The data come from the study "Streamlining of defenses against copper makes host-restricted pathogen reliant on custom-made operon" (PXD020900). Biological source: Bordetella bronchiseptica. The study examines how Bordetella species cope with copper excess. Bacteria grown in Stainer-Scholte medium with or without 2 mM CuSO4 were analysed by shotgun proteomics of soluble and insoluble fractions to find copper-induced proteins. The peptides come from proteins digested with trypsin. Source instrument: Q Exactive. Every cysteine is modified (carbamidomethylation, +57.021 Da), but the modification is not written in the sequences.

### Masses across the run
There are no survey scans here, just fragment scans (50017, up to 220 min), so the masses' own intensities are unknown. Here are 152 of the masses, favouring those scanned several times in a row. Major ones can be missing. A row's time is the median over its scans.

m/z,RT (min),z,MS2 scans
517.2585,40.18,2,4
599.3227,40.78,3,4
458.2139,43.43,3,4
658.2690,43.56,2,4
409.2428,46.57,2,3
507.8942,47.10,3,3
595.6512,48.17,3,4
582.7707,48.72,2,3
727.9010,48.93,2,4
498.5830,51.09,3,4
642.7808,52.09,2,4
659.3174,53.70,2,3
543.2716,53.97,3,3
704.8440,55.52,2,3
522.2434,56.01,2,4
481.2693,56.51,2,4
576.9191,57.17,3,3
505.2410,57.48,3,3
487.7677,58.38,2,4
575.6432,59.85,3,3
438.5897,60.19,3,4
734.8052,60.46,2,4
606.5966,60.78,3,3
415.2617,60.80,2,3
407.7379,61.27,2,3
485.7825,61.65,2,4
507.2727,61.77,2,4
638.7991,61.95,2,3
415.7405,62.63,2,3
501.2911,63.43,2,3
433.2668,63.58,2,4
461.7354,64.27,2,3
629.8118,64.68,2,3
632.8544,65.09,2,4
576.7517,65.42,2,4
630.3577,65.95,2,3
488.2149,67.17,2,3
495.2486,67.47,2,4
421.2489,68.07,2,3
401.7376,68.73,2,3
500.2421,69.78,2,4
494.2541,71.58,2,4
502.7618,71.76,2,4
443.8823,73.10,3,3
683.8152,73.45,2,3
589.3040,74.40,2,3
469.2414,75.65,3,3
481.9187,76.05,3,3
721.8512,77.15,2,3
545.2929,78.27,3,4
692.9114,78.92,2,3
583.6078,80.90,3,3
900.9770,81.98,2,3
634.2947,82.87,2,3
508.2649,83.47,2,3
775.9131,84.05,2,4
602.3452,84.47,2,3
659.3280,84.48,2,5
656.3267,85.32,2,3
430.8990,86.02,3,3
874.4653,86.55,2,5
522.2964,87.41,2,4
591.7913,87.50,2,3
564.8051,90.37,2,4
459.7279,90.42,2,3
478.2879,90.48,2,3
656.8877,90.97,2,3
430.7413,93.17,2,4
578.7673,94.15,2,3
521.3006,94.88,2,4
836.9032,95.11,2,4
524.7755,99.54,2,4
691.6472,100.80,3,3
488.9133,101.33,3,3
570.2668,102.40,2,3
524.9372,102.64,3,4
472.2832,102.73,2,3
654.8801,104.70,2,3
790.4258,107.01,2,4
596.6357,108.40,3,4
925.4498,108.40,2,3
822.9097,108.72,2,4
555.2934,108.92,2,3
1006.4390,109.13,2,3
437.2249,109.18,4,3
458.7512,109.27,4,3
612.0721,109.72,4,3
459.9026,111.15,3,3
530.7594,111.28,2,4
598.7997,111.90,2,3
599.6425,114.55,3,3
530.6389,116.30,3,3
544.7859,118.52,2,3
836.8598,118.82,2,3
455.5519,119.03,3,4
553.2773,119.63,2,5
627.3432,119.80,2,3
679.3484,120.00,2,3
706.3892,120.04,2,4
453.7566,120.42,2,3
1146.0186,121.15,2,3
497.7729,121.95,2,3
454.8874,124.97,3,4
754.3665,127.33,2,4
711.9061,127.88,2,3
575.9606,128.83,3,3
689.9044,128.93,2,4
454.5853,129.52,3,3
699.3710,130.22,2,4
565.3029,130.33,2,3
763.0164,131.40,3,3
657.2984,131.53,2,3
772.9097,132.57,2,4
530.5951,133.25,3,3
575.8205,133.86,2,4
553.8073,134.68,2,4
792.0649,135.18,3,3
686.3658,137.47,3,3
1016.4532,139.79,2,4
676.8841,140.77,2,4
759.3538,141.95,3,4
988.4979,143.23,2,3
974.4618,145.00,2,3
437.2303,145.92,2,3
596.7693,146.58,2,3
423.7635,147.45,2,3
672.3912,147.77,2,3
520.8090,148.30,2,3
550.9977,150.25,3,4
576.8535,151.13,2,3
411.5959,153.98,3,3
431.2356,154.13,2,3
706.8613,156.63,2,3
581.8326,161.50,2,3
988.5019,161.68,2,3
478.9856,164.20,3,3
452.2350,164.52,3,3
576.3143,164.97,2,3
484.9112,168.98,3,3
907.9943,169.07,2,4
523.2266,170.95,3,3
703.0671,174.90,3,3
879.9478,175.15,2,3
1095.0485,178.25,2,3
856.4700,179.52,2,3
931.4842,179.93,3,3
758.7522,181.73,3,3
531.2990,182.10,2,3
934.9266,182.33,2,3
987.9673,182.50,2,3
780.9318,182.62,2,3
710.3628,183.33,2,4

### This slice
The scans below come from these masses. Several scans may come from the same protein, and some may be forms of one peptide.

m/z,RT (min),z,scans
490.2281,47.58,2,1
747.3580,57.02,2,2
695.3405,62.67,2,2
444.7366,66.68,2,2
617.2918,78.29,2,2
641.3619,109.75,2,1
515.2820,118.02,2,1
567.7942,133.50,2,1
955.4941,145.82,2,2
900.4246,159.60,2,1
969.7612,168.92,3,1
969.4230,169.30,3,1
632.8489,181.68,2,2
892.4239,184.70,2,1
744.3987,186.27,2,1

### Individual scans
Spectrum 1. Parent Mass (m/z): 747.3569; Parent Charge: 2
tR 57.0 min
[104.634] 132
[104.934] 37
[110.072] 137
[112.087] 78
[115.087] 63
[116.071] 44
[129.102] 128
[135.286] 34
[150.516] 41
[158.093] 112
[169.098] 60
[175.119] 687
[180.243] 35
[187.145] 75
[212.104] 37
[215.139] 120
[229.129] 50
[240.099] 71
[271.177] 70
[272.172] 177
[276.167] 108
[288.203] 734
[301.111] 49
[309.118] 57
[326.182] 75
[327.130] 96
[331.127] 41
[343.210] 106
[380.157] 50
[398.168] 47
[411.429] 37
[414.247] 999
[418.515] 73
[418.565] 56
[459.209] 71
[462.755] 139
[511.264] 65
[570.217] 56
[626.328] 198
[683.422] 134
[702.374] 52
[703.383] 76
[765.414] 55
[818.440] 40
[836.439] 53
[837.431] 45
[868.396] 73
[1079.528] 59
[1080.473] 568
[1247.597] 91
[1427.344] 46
Assignments:
112.087 → immonium R-17
158.093 → y1-17
169.098 → internal AP
175.119 → y1
212.104 → a2
229.129 → y2-17
240.099 → b2
309.118 → b3-18
326.182 → y3-17
327.130 → b3
331.127 → internal SAGD
343.210 → y3
380.157 → b4-18
398.168 → b4
414.247 → y4
462.755 → y9^2
511.264 → y5-18
570.217 → b6
626.328 → y6
836.439 → y8-17
868.396 → b9
1079.528 → y11-17
1080.473 → b11
Candidates, best first:
  (pyro)-QQSAGDAARPDAPAR (confidence 99%)
Source protein: SURF1-like protein (L490_1068, A0ABR4RBD8)

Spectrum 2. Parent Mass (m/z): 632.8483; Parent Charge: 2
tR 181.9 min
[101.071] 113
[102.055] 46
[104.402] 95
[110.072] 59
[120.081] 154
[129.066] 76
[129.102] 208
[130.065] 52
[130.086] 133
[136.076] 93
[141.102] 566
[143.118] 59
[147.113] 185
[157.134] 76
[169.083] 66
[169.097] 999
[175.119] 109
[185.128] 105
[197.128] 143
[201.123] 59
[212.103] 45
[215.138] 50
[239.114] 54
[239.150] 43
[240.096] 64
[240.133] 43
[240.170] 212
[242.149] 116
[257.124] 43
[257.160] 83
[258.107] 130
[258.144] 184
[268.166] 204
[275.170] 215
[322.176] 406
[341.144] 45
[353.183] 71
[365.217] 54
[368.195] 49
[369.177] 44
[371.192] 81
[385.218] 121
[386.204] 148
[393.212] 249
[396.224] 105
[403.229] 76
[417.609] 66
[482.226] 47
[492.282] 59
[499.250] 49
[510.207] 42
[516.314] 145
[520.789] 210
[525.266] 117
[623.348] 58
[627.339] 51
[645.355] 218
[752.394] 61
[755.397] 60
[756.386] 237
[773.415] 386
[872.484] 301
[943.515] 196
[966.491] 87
Assignments:
101.071 → immonium Q
102.055 → immonium E
129.102 → y1-18
130.086 → y1-17
141.102 → internal PA-28
147.113 → y1
169.097 → internal PA
197.128 → a2
240.096 → internal QE-18
242.149 → internal LQ
257.124 → internal QQ
257.160 → y2-18
258.107 → internal QE
258.144 → y2-17
268.166 → internal PAV
275.170 → y2
322.176 → b3
353.183 → internal QEL-18
365.217 → a4
371.192 → internal QEL
385.218 → y3-18
386.204 → y3-17
393.212 → b4
396.224 → internal PAVQ
403.229 → y3
492.282 → b5
499.250 → internal QELQ
516.314 → y4
520.789 → y9^2
525.266 → internal PAVQE
627.339 → y5-18
645.355 → y5
755.397 → y6-18
756.386 → y6-17
773.415 → y6
872.484 → y7
943.515 → y8
Candidates, best first:
  (pyro)-QIPAVQELQQK (confidence 99%)
Source protein: RNA polymerase sigma factor RpoD (rpoD, A0A0H3LP30)

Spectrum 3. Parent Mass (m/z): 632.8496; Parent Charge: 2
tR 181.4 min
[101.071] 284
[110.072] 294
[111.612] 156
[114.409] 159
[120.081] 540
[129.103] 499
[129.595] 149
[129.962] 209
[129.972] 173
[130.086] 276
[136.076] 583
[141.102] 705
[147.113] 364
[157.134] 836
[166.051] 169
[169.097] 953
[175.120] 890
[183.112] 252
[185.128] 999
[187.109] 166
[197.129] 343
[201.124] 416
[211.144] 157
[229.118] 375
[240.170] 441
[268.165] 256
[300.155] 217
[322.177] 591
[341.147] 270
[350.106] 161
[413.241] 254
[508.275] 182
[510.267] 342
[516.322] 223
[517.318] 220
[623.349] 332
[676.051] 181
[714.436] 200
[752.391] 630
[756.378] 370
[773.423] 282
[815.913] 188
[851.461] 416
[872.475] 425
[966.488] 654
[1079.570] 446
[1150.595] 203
Assignments:
136.076 → immonium Y
157.134 → a2
175.120 → y1
185.128 → b2
300.155 → internal ALD
413.241 → b4
510.267 → y4
623.349 → y5
752.391 → y6
851.461 → y7
966.488 → y8
1079.570 → y9
Candidates, best first:
  LALDVEIATYR at M+1 (confidence 90%)
  (pyro)-QIPAVQELQQK (confidence 5%)
Source protein: Keratin, type II cytoskeletal 6A (KRT6A, P02538, Homo sapiens) (or a close relative), a common contaminant

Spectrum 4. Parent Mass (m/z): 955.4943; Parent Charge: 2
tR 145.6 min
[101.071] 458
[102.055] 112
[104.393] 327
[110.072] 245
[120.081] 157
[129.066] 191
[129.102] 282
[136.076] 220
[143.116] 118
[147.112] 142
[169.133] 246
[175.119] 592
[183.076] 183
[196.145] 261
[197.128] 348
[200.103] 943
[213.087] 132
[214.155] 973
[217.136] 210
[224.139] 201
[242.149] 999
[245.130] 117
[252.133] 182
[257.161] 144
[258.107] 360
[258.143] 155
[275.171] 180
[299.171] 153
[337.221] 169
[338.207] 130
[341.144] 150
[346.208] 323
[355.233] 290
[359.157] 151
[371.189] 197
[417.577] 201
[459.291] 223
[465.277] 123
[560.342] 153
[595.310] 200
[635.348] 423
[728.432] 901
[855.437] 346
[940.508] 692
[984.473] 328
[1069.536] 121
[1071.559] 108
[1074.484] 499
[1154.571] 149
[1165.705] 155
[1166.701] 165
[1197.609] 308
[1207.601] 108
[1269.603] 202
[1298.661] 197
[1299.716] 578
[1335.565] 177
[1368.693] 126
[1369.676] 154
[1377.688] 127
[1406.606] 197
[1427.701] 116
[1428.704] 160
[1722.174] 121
Assignments:
101.071 → a1
102.055 → immonium E
129.066 → internal GA
129.102 → y1-18
147.112 → y1
200.103 → internal AQ
213.087 → internal PD
214.155 → a2
224.139 → b2-18
242.149 → b2
257.161 → y2-18
258.107 → internal QE
258.143 → y2-17
275.171 → y2
337.221 → b3-18
338.207 → b3-17
341.144 → internal QET-18
346.208 → y3
355.233 → b3
359.157 → internal QET
371.189 → internal LQE
459.291 → y4
465.277 → b4-18
560.342 → y5
595.310 → b5-17
728.432 → y7
940.508 → y9
1197.609 → y12
1298.661 → y13
1427.701 → y14
1428.704 → y14 iso1
Candidates, best first:
  QILQETGAEPDPATLAQK (confidence 99%)
Source protein: RNA polymerase sigma factor RpoD (rpoD, A0A0H3LP30)

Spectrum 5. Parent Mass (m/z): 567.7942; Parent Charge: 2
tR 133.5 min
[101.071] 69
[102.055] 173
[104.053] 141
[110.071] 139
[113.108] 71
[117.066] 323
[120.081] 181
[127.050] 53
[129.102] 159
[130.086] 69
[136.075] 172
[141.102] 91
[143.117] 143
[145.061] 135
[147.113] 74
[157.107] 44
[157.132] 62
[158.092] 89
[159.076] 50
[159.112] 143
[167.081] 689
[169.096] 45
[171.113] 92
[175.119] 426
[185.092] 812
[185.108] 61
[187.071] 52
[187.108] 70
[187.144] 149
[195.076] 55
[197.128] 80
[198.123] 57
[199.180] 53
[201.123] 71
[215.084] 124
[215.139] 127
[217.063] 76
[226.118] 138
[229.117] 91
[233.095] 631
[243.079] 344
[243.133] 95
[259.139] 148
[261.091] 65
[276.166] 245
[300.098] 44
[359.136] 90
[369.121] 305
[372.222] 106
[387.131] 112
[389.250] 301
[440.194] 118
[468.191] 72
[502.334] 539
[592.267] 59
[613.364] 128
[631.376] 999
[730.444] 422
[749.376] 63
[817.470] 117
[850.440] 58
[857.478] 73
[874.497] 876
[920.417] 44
Assignments:
102.055 → a1
104.053 → immonium M
117.066 → internal GS-28
127.050 → internal GS-18
145.061 → internal GS
157.107 → y1-18
158.092 → y1-17
159.112 → internal SV-28
169.096 → internal SV-18
175.119 → y1
187.108 → internal SV
187.144 → internal LT-28
197.128 → internal LT-18
201.123 → internal VE-28
215.139 → internal LT
229.117 → internal VE
233.095 → a2
243.079 → b2-18
243.133 → internal EL
259.139 → y2-17
261.091 → b2
276.166 → y2
300.098 → b3-18
372.222 → y3-17
387.131 → b4-18
389.250 → y3
502.334 → y4
613.364 → y5-18
631.376 → y5
730.444 → y6
817.470 → y7
857.478 → y8-17
874.497 → y8
Candidates, best first:
  EMGSVELLTR (confidence 99%)
Source protein: RNA polymerase sigma factor RpoD (rpoD, A0A0H3LP30)

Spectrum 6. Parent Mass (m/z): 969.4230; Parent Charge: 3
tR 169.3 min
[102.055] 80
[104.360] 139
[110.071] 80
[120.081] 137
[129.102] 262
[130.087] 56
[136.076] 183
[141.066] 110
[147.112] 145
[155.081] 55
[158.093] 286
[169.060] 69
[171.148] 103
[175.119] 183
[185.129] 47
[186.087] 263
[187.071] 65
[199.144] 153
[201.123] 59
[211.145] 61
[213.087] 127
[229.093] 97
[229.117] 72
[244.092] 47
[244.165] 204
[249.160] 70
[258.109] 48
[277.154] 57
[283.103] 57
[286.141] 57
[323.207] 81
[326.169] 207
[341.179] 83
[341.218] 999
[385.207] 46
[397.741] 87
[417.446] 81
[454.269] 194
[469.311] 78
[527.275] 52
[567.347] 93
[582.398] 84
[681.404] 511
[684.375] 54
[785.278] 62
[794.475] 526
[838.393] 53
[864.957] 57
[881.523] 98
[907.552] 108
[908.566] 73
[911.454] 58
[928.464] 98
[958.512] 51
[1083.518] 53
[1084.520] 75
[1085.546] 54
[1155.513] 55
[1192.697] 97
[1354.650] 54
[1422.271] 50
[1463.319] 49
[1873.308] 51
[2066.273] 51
Assignments:
102.055 → immonium E
120.081 → immonium F
129.102 → y1-18
130.087 → y1-17
147.112 → y1
158.093 → a2
169.060 → b2-17
186.087 → b2
187.071 → internal DA
201.123 → internal EV-28
211.145 → internal LP
213.087 → internal PD
229.093 → internal NN
229.117 → internal EV
244.092 → internal GEG
244.165 → y2
283.103 → b3-17
286.141 → internal GEV
323.207 → y3-18
326.169 → internal LPD
341.218 → y3
397.741 → y7^2
454.269 → internal PDLK
469.311 → y4
582.398 → y5
794.475 → y7
907.552 → y8
1192.697 → y11
Candidates, best first:
  NANNDSDAFDDSM(ox)DGEGEVLPDLKPPK (confidence 90%)
Source protein: RNA polymerase sigma factor RpoD (rpoD, A0A0H3LP30)

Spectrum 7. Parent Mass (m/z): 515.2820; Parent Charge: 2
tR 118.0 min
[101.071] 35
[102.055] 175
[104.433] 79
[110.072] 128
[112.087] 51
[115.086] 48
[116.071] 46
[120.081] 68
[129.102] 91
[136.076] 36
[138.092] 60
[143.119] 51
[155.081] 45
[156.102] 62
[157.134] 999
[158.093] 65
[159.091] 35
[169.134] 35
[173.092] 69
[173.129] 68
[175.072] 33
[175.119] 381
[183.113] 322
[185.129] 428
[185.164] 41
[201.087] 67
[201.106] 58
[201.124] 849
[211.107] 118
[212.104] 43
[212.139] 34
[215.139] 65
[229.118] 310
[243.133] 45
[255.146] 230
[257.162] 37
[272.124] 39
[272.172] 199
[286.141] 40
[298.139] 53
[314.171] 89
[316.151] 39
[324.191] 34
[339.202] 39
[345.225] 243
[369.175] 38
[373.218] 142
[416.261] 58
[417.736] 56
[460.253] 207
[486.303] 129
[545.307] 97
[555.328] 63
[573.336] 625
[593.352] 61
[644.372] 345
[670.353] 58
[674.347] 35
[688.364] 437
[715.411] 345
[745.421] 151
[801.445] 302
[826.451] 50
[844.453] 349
Assignments:
102.055 → a1
112.087 → immonium R-17
158.093 → y1-17
175.119 → y1
201.124 → a2
211.107 → b2-18
215.139 → internal LT
229.118 → b2
255.146 → y2-17
272.172 → y2
298.139 → internal LDS-18
316.151 → internal LDS
324.191 → b3-18
373.218 → y3
486.303 → y4
555.328 → y5-18
573.336 → y5
670.353 → y6-18
688.364 → y6
801.445 → y7
Candidates, best first:
  EVLDSLTPR (confidence 99%)
Source protein: RNA polymerase sigma factor RpoD (rpoD, A0A0H3LP30)
Another precursor seems to contribute: ALEAAIDAVR (2+), giving b2 185.129, b3 314.171, y3 345.225, y4 460.253, y6 644.372, y7 715.411, y8 844.453

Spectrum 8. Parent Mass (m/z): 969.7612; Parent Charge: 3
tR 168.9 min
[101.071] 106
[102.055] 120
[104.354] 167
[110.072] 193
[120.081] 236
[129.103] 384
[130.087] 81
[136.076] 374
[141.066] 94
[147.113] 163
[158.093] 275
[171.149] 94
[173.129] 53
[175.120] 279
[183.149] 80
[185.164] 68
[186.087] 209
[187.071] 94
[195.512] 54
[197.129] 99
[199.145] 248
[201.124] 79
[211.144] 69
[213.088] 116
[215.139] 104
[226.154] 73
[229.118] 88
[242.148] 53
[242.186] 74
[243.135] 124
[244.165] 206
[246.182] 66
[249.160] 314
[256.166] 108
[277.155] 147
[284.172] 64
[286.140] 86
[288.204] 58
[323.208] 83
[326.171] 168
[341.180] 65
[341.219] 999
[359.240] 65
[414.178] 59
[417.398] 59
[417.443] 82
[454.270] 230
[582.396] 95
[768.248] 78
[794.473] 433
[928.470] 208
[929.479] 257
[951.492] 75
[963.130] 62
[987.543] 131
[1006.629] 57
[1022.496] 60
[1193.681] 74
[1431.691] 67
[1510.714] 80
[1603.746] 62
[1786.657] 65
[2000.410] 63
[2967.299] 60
Assignments:
102.055 → immonium E
120.081 → immonium F
129.103 → y1-18
130.087 → y1-17
147.113 → y1
158.093 → a2
186.087 → b2
226.154 → y2-18
244.165 → y2
286.140 → internal GEV
323.208 → y3-18
326.171 → internal LPD
341.219 → y3
414.178 → b4
582.396 → y5
794.473 → y7
1006.629 → y9
Candidates, best first:
  NANNDSDAFDDSM(ox)DGEGEVLPDLKPPK at M+1 (confidence 85%)
Source protein: RNA polymerase sigma factor RpoD (rpoD, A0A0H3LP30)

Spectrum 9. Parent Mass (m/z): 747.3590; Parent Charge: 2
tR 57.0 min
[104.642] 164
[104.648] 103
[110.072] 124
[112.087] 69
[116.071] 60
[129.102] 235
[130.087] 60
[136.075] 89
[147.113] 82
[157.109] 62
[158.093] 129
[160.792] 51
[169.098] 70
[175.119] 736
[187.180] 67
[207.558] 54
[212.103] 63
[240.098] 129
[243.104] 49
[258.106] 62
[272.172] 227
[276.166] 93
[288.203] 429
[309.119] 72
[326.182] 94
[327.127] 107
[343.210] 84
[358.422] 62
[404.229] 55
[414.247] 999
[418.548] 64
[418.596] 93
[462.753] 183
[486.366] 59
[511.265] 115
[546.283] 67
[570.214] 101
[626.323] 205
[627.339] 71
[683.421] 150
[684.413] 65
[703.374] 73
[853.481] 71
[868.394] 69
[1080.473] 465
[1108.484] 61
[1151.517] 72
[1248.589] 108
Same precursor as scan 1 and at about the same time. Recurring here: that scan's b6, b9, b11, y1, y3, y4, y6 and y9^2.
Assignments:
112.087 → immonium R-17
157.109 → y1-18
158.093 → y1-17
169.098 → internal AP
175.119 → y1
212.103 → a2
240.098 → b2
309.119 → b3-18
326.182 → y3-17
327.127 → b3
343.210 → y3
414.247 → y4
462.753 → y9^2
511.265 → y5-18
570.214 → b6
626.323 → y6
868.394 → b9
1080.473 → b11
1151.517 → b12
Candidates, best first:
  (pyro)-QQSAGDAARPDAPAR (confidence 99%)
Source protein: SURF1-like protein (L490_1068, A0ABR4RBD8)

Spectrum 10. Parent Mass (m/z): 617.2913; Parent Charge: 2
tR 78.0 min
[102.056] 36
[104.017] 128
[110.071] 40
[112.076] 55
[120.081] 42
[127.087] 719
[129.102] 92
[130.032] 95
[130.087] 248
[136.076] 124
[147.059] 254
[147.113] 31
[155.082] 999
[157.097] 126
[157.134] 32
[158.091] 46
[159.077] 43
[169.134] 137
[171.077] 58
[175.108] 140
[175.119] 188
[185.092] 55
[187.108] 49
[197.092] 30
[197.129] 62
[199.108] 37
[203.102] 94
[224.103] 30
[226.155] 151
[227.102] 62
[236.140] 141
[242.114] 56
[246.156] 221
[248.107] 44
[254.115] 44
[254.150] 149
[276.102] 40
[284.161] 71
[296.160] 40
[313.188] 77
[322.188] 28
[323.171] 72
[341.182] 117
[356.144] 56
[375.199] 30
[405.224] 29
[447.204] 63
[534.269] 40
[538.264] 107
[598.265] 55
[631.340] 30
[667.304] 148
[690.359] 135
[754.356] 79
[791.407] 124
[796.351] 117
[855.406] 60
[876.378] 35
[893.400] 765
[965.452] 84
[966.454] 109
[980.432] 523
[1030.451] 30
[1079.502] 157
Assignments:
102.056 → immonium E
127.087 → a2
136.076 → immonium Y
155.082 → b2
157.097 → internal SP-28
158.091 → y1-17
169.134 → internal PV-28
175.119 → y1
185.092 → internal SP
187.108 → internal VS
197.129 → internal PV
199.108 → internal PE-28
226.155 → a3
227.102 → internal PE
236.140 → b3-18
246.156 → y2
254.150 → b3
284.161 → internal PVS
313.188 → a4
323.171 → b4-18
341.182 → b4
356.144 → internal PEE
375.199 → y3
447.204 → y7^2
538.264 → y4
667.304 → y5
796.351 → y6
876.378 → y7-17
893.400 → y7
980.432 → y8
1079.502 → y9
Candidates, best first:
  GPVSPEEYEAR (confidence 99%)
Source protein: RNA polymerase sigma factor RpoD (rpoD, A0A0H3LP30)

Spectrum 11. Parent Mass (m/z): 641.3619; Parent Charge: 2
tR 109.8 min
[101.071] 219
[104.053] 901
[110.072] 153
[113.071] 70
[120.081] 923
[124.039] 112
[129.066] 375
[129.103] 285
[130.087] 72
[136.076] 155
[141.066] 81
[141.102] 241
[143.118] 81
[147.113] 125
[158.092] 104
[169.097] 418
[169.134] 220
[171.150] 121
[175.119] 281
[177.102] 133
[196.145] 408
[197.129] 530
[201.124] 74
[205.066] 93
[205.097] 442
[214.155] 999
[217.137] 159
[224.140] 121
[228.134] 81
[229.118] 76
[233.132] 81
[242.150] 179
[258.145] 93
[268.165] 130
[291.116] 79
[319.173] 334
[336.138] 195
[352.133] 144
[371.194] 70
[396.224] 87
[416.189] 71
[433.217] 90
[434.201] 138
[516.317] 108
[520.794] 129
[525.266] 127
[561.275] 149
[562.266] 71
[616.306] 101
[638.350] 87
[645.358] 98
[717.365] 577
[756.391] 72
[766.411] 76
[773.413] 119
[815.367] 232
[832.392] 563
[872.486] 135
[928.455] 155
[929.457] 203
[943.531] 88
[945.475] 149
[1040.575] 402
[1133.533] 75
Compared with scan 2, this peptide measures about 17.03 Da heavier. The peaks in common include that scan's y1, y4, y5, y6, y7, y8 and y9^2.
Assignments:
101.071 → a1
129.103 → y1-18
130.087 → y1-17
147.113 → y1
214.155 → a2
224.140 → b2-18
242.150 → b2
258.145 → y2-17
268.165 → internal PAV
371.194 → internal QEL
396.224 → internal PAVQ
516.317 → y4
520.794 → y9^2
525.266 → internal PAVQE
638.350 → internal PAVQEL
645.358 → y5
756.391 → y6-17
766.411 → b7
773.413 → y6
872.486 → y7
943.531 → y8
1040.575 → y9
Candidates, best first:
  QIPAVQELQQK (confidence 99%)
Source protein: RNA polymerase sigma factor RpoD (rpoD, A0A0H3LP30)

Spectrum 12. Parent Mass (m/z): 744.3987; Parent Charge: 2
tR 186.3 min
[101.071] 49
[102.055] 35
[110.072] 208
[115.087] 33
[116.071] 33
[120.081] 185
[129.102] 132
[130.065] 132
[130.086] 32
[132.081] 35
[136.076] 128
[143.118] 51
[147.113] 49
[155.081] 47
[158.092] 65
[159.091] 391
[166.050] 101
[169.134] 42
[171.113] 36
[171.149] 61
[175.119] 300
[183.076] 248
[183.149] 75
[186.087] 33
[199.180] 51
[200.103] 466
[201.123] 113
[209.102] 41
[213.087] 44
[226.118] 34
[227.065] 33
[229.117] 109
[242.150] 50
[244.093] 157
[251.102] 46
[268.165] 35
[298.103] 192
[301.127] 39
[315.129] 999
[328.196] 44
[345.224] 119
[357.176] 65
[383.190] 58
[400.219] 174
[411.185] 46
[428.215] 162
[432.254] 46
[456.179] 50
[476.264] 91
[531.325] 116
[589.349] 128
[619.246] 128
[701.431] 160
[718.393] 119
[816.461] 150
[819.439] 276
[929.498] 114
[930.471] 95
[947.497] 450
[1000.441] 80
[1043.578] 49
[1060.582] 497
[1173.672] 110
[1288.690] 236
Assignments:
101.071 → immonium Q
102.055 → immonium E
143.118 → internal GI-28
158.092 → y1-17
171.113 → internal GI
175.119 → y1
183.076 → b2-17
200.103 → b2
201.123 → internal DI-28
229.117 → internal DI
242.150 → internal IQ
244.093 → internal QD
298.103 → b3-17
315.129 → b3
328.196 → y3-17
345.224 → y3
357.176 → internal QDI
400.219 → a4
411.185 → b4-17
428.215 → b4
476.264 → y4
589.349 → y5
718.393 → y6
819.439 → y7
930.471 → y8-17
947.497 → y8
1060.582 → y9
1173.672 → y10
1288.690 → y11
Candidates, best first:
  AQDIIQTELMGIR (confidence 99%)
Source protein: RNA polymerase sigma factor RpoD (rpoD, A0A0H3LP30)

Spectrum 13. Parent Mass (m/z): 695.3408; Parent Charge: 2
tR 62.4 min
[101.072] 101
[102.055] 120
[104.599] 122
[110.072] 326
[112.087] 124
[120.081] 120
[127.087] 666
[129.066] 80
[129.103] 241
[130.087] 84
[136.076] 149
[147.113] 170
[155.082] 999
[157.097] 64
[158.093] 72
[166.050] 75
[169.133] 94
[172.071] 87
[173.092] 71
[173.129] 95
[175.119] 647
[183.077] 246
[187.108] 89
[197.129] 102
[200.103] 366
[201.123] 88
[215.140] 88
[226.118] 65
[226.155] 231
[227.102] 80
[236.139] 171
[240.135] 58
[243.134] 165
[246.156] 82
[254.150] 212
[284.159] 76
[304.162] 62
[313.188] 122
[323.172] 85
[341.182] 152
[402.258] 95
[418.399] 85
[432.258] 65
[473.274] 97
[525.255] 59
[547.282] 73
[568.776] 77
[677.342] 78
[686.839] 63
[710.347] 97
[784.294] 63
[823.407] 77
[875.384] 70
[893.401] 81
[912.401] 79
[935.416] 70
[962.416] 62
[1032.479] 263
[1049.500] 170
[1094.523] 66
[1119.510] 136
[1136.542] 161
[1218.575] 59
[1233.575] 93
Compared with scan 10, this peptide measures about 156.10 Da heavier. Recurring here: that scan's b2, b3, b4 and y1. Moved by the same mass, divided by the ion's charge: that scan's y2 to 402.258 (y3 here), y5 to 823.407 (y6 here), y7 to 1049.500 (y8 here), y7^2 to 525.255 (y8^2 here), y8 to 1136.542 (y9 here).
Assignments:
102.055 → immonium E
112.087 → immonium R-17
127.087 → a2
136.076 → immonium Y
155.082 → b2
158.093 → y1-17
169.133 → internal PV-28
175.119 → y1
187.108 → internal VS
197.129 → internal PV
226.155 → a3
227.102 → internal PE
236.139 → b3-18
254.150 → b3
284.159 → internal PVS
313.188 → a4
323.172 → b4-18
341.182 → b4
402.258 → y3
525.255 → y8^2
568.776 → y9^2
677.342 → y5-17
823.407 → y6
935.416 → y7-17
1032.479 → y8-17
1049.500 → y8
1119.510 → y9-17
1136.542 → y9
1218.575 → y10-17
Candidates, best first:
  GPVSPEEYEARR (confidence 99%)
Source protein: RNA polymerase sigma factor RpoD (rpoD, A0A0H3LP30)

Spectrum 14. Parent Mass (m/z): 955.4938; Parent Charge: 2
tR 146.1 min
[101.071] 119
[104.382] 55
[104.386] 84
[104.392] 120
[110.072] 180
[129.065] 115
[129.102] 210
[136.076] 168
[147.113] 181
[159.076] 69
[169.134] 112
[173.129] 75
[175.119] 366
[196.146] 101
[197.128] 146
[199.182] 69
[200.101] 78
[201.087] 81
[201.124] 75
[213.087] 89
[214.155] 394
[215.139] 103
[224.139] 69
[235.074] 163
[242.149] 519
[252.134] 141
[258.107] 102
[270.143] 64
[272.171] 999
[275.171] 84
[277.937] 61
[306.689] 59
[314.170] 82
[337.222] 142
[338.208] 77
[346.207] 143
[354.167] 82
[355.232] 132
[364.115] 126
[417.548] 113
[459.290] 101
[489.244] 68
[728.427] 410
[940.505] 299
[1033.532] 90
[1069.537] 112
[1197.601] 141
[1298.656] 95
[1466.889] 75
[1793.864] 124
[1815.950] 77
Same precursor as scan 4. The peaks in common include scan 4's y1, y2, y3, y4, y7, y9, y12 and y13.
Assignments:
101.071 → a1
129.102 → y1-18
147.113 → y1
214.155 → a2
224.139 → b2-18
242.149 → b2
252.134 → internal PAT-18
258.107 → internal GAE
270.143 → internal PAT
275.171 → y2
337.222 → b3-18
338.208 → b3-17
346.207 → y3
355.232 → b3
459.290 → y4
728.427 → y7
940.505 → y9
1069.537 → y10
1197.601 → y12
1298.656 → y13
Candidates, best first:
  QILQETGAEPDPATLAQK (confidence 99%)
Source protein: RNA polymerase sigma factor RpoD (rpoD, A0A0H3LP30)

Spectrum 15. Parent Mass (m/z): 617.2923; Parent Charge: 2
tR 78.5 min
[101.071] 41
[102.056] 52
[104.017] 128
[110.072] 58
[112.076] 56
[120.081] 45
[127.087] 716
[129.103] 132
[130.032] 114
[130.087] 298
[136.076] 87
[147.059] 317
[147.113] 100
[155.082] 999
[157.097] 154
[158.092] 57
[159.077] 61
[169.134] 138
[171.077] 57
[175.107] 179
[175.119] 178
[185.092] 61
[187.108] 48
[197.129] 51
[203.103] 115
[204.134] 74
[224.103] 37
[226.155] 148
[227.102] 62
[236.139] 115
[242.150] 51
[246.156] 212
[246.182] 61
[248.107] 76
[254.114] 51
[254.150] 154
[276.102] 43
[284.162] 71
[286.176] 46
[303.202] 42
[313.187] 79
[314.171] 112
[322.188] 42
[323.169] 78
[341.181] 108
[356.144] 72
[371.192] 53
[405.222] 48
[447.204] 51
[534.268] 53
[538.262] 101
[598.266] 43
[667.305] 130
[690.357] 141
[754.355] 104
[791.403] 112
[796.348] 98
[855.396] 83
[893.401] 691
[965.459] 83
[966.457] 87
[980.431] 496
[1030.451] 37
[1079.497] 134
Same precursor as scan 10. Shared peaks include that scan's y2, y4, y5, y6, y7, y7^2, y8 and y9.
Assignments:
102.056 → immonium E
127.087 → a2
136.076 → immonium Y
155.082 → b2
157.097 → internal SP-28
158.092 → y1-17
169.134 → internal PV-28
175.119 → y1
185.092 → internal SP
187.108 → internal VS
197.129 → internal PV
226.155 → a3
227.102 → internal PE
236.139 → b3-18
246.156 → y2
254.150 → b3
284.162 → internal PVS
313.187 → a4
323.169 → b4-18
341.181 → b4
356.144 → internal PEE
447.204 → y7^2
538.262 → y4
667.305 → y5
796.348 → y6
893.401 → y7
980.431 → y8
1079.497 → y9
Candidates, best first:
  GPVSPEEYEAR (confidence 99%)
Source protein: RNA polymerase sigma factor RpoD (rpoD, A0A0H3LP30)

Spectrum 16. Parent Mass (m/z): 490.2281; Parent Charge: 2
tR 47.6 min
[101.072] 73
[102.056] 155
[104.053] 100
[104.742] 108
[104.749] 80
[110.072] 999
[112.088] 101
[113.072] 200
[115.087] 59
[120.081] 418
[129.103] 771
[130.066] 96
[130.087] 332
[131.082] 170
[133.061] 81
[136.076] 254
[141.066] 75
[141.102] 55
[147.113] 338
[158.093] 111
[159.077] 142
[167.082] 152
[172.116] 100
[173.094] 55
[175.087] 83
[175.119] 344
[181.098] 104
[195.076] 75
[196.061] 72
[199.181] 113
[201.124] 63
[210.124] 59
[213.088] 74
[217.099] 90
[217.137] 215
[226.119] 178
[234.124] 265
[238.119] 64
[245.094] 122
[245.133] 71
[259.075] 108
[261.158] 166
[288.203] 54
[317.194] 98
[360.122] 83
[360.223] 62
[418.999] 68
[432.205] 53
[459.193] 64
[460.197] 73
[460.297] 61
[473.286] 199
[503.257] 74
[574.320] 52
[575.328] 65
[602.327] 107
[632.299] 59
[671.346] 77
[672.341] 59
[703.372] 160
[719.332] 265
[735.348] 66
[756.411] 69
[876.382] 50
Assignments:
102.056 → a1
104.053 → immonium M
112.088 → immonium R-17
158.093 → y1-17
175.119 → y1
213.088 → b2-64
259.075 → b2-18
288.203 → y2
360.122 → b3-18
473.286 → y4
602.327 → y5
703.372 → y6
Candidates, best first:
  EM(ox)TEANLR (confidence 99%)
Source protein: RNA polymerase sigma factor RpoD (rpoD, A0A0H3LP30)

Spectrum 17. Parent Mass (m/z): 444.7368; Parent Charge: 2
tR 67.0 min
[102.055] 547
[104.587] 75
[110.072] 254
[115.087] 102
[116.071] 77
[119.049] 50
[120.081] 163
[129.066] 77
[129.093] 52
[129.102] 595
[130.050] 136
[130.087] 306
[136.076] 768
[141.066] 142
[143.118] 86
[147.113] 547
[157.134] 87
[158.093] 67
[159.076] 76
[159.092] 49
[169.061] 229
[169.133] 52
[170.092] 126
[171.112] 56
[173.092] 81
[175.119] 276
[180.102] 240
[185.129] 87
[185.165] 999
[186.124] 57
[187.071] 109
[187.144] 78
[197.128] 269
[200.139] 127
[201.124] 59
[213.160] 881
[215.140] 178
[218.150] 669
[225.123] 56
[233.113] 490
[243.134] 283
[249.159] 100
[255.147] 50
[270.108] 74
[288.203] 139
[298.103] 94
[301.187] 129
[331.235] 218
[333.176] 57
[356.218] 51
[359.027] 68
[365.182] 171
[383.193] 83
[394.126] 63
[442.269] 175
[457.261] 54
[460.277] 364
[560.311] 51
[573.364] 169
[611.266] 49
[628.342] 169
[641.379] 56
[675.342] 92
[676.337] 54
Assignments:
102.055 → a1
129.102 → y1-18
130.087 → y1-17
147.113 → y1
159.076 → a2
169.061 → b2-18
187.071 → b2
200.139 → y2-18
201.124 → y2-17
218.150 → y2
298.103 → b3-18
331.235 → y3
356.218 → internal IEI
442.269 → y4-18
460.277 → y4
573.364 → y5
Candidates, best first:
  EGEIEIAK (confidence 99%)
Source protein: RNA polymerase sigma factor RpoD (rpoD, A0A0H3LP30)

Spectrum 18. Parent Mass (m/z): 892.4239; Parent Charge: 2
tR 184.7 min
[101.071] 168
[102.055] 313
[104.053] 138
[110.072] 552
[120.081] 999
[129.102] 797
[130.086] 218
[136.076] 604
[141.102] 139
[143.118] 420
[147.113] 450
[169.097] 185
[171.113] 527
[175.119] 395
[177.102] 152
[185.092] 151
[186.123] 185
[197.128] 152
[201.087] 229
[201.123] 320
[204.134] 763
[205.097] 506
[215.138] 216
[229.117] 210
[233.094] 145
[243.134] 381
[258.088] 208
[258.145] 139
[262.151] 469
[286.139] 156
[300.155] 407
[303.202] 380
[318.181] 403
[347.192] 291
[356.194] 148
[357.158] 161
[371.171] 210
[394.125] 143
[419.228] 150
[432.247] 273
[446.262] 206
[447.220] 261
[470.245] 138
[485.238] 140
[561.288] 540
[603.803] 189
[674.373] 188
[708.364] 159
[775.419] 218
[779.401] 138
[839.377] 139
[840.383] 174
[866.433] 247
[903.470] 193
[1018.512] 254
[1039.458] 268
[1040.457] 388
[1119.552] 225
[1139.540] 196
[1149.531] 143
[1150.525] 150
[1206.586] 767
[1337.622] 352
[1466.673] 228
Assignments:
101.071 → immonium Q
102.055 → immonium E
104.053 → immonium M
120.081 → immonium F
129.102 → y1-18
130.086 → y1-17
143.118 → internal GI-28
147.113 → y1
171.113 → internal GI
177.102 → a2
186.123 → y2-18
197.128 → internal TL-18
201.123 → internal EV-28
204.134 → y2
205.097 → b2
215.138 → internal TL
229.117 → internal EV
243.134 → internal IE
286.139 → internal EVG
300.155 → internal GIE
303.202 → y3
318.181 → b3
419.228 → a4
432.247 → y4
447.220 → b4
561.288 → y5
674.373 → y6
775.419 → y7
903.470 → y8
1018.512 → y9
1119.552 → y10
1206.586 → y11
1337.622 → y12
1466.673 → y13
Candidates, best first:
  FGIEMSTDQTLEEVGK (confidence 99%)
Source protein: RNA polymerase sigma factor RpoD (rpoD, A0A0H3LP30)

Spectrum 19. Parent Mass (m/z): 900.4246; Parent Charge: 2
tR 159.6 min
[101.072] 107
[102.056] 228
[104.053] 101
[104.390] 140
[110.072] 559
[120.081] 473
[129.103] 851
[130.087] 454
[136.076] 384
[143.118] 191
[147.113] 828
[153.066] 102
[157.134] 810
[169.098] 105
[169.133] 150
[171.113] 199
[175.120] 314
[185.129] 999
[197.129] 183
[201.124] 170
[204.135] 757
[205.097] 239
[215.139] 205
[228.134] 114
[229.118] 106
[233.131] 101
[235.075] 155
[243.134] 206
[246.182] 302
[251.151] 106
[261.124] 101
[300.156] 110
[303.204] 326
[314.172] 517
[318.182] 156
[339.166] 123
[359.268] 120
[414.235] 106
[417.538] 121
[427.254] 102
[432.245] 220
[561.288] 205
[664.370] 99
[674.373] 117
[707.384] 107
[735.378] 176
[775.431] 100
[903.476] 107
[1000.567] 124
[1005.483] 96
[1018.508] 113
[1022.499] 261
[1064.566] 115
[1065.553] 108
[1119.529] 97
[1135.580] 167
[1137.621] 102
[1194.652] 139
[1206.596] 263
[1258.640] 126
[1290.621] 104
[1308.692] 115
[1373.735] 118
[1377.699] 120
Compared with scan 18, the neutral mass is about 16.00 Da heavier. Recurring here: scan 18's y3, y4, y5, y6, y7, y8, y9 and y11.
Assignments:
101.072 → immonium Q
102.056 → immonium E
104.053 → immonium M
120.081 → immonium F
129.103 → y1-18
130.087 → y1-17
147.113 → y1
204.135 → y2
205.097 → b2
300.156 → internal GIE
303.204 → y3
318.182 → b3
414.235 → y4-18
432.245 → y4
561.288 → y5
674.373 → y6
775.431 → y7
903.476 → y8
1018.508 → y9
1206.596 → y11
Candidates, best first:
  FGIEM(ox)STDQTLEEVGK (confidence 99%)
Source protein: RNA polymerase sigma factor RpoD (rpoD, A0A0H3LP30)
Another precursor seems to contribute: AIELNGHTADIASM(ox)LVK (2+), giving b2 185.129, y2 246.182, b3 314.172, y3 359.268, b4 427.254, y6 664.370, b7 735.378, b10 1022.499, y10 1064.566, b11 1135.580

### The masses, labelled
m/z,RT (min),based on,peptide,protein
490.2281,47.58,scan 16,EM(ox)TEANLR,rpoD
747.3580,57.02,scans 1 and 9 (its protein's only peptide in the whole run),(pyro)-QQSAGDAARPDAPAR,SURF1-like protein (A0ABR4RBD8) (rests on one peptide)
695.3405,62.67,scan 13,GPVSPEEYEARR,rpoD
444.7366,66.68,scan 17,EGEIEIAK,rpoD
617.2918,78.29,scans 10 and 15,GPVSPEEYEAR,rpoD
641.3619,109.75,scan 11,QIPAVQELQQK,rpoD
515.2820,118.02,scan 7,EVLDSLTPR,rpoD
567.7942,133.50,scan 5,EMGSVELLTR,rpoD
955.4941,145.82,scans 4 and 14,QILQETGAEPDPATLAQK,rpoD
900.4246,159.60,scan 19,FGIEM(ox)STDQTLEEVGK,rpoD
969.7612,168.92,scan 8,NANNDSDAFDDSM(ox)DGEGEVLPDLKPPK at M+1,rpoD
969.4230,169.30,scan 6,NANNDSDAFDDSM(ox)DGEGEVLPDLKPPK,rpoD
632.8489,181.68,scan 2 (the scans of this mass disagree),(pyro)-QIPAVQELQQK,rpoD
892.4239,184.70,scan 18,FGIEMSTDQTLEEVGK,rpoD
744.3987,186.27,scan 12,AQDIIQTELMGIR,rpoD

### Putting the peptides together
- Scans 2, 4, 5, 6, 7, 8, 10, 11, 12, 13, 14, 15, 16, 17, 18 and 19: 11 peptides of RNA polymerase sigma factor RpoD (rpoD, A0A0H3LP30). These scans cover residues 67-93, 110-121, 223-240, 356-368, 441-451, 486-493, 577-594, 654-662 and 671-686 of its 722 residues.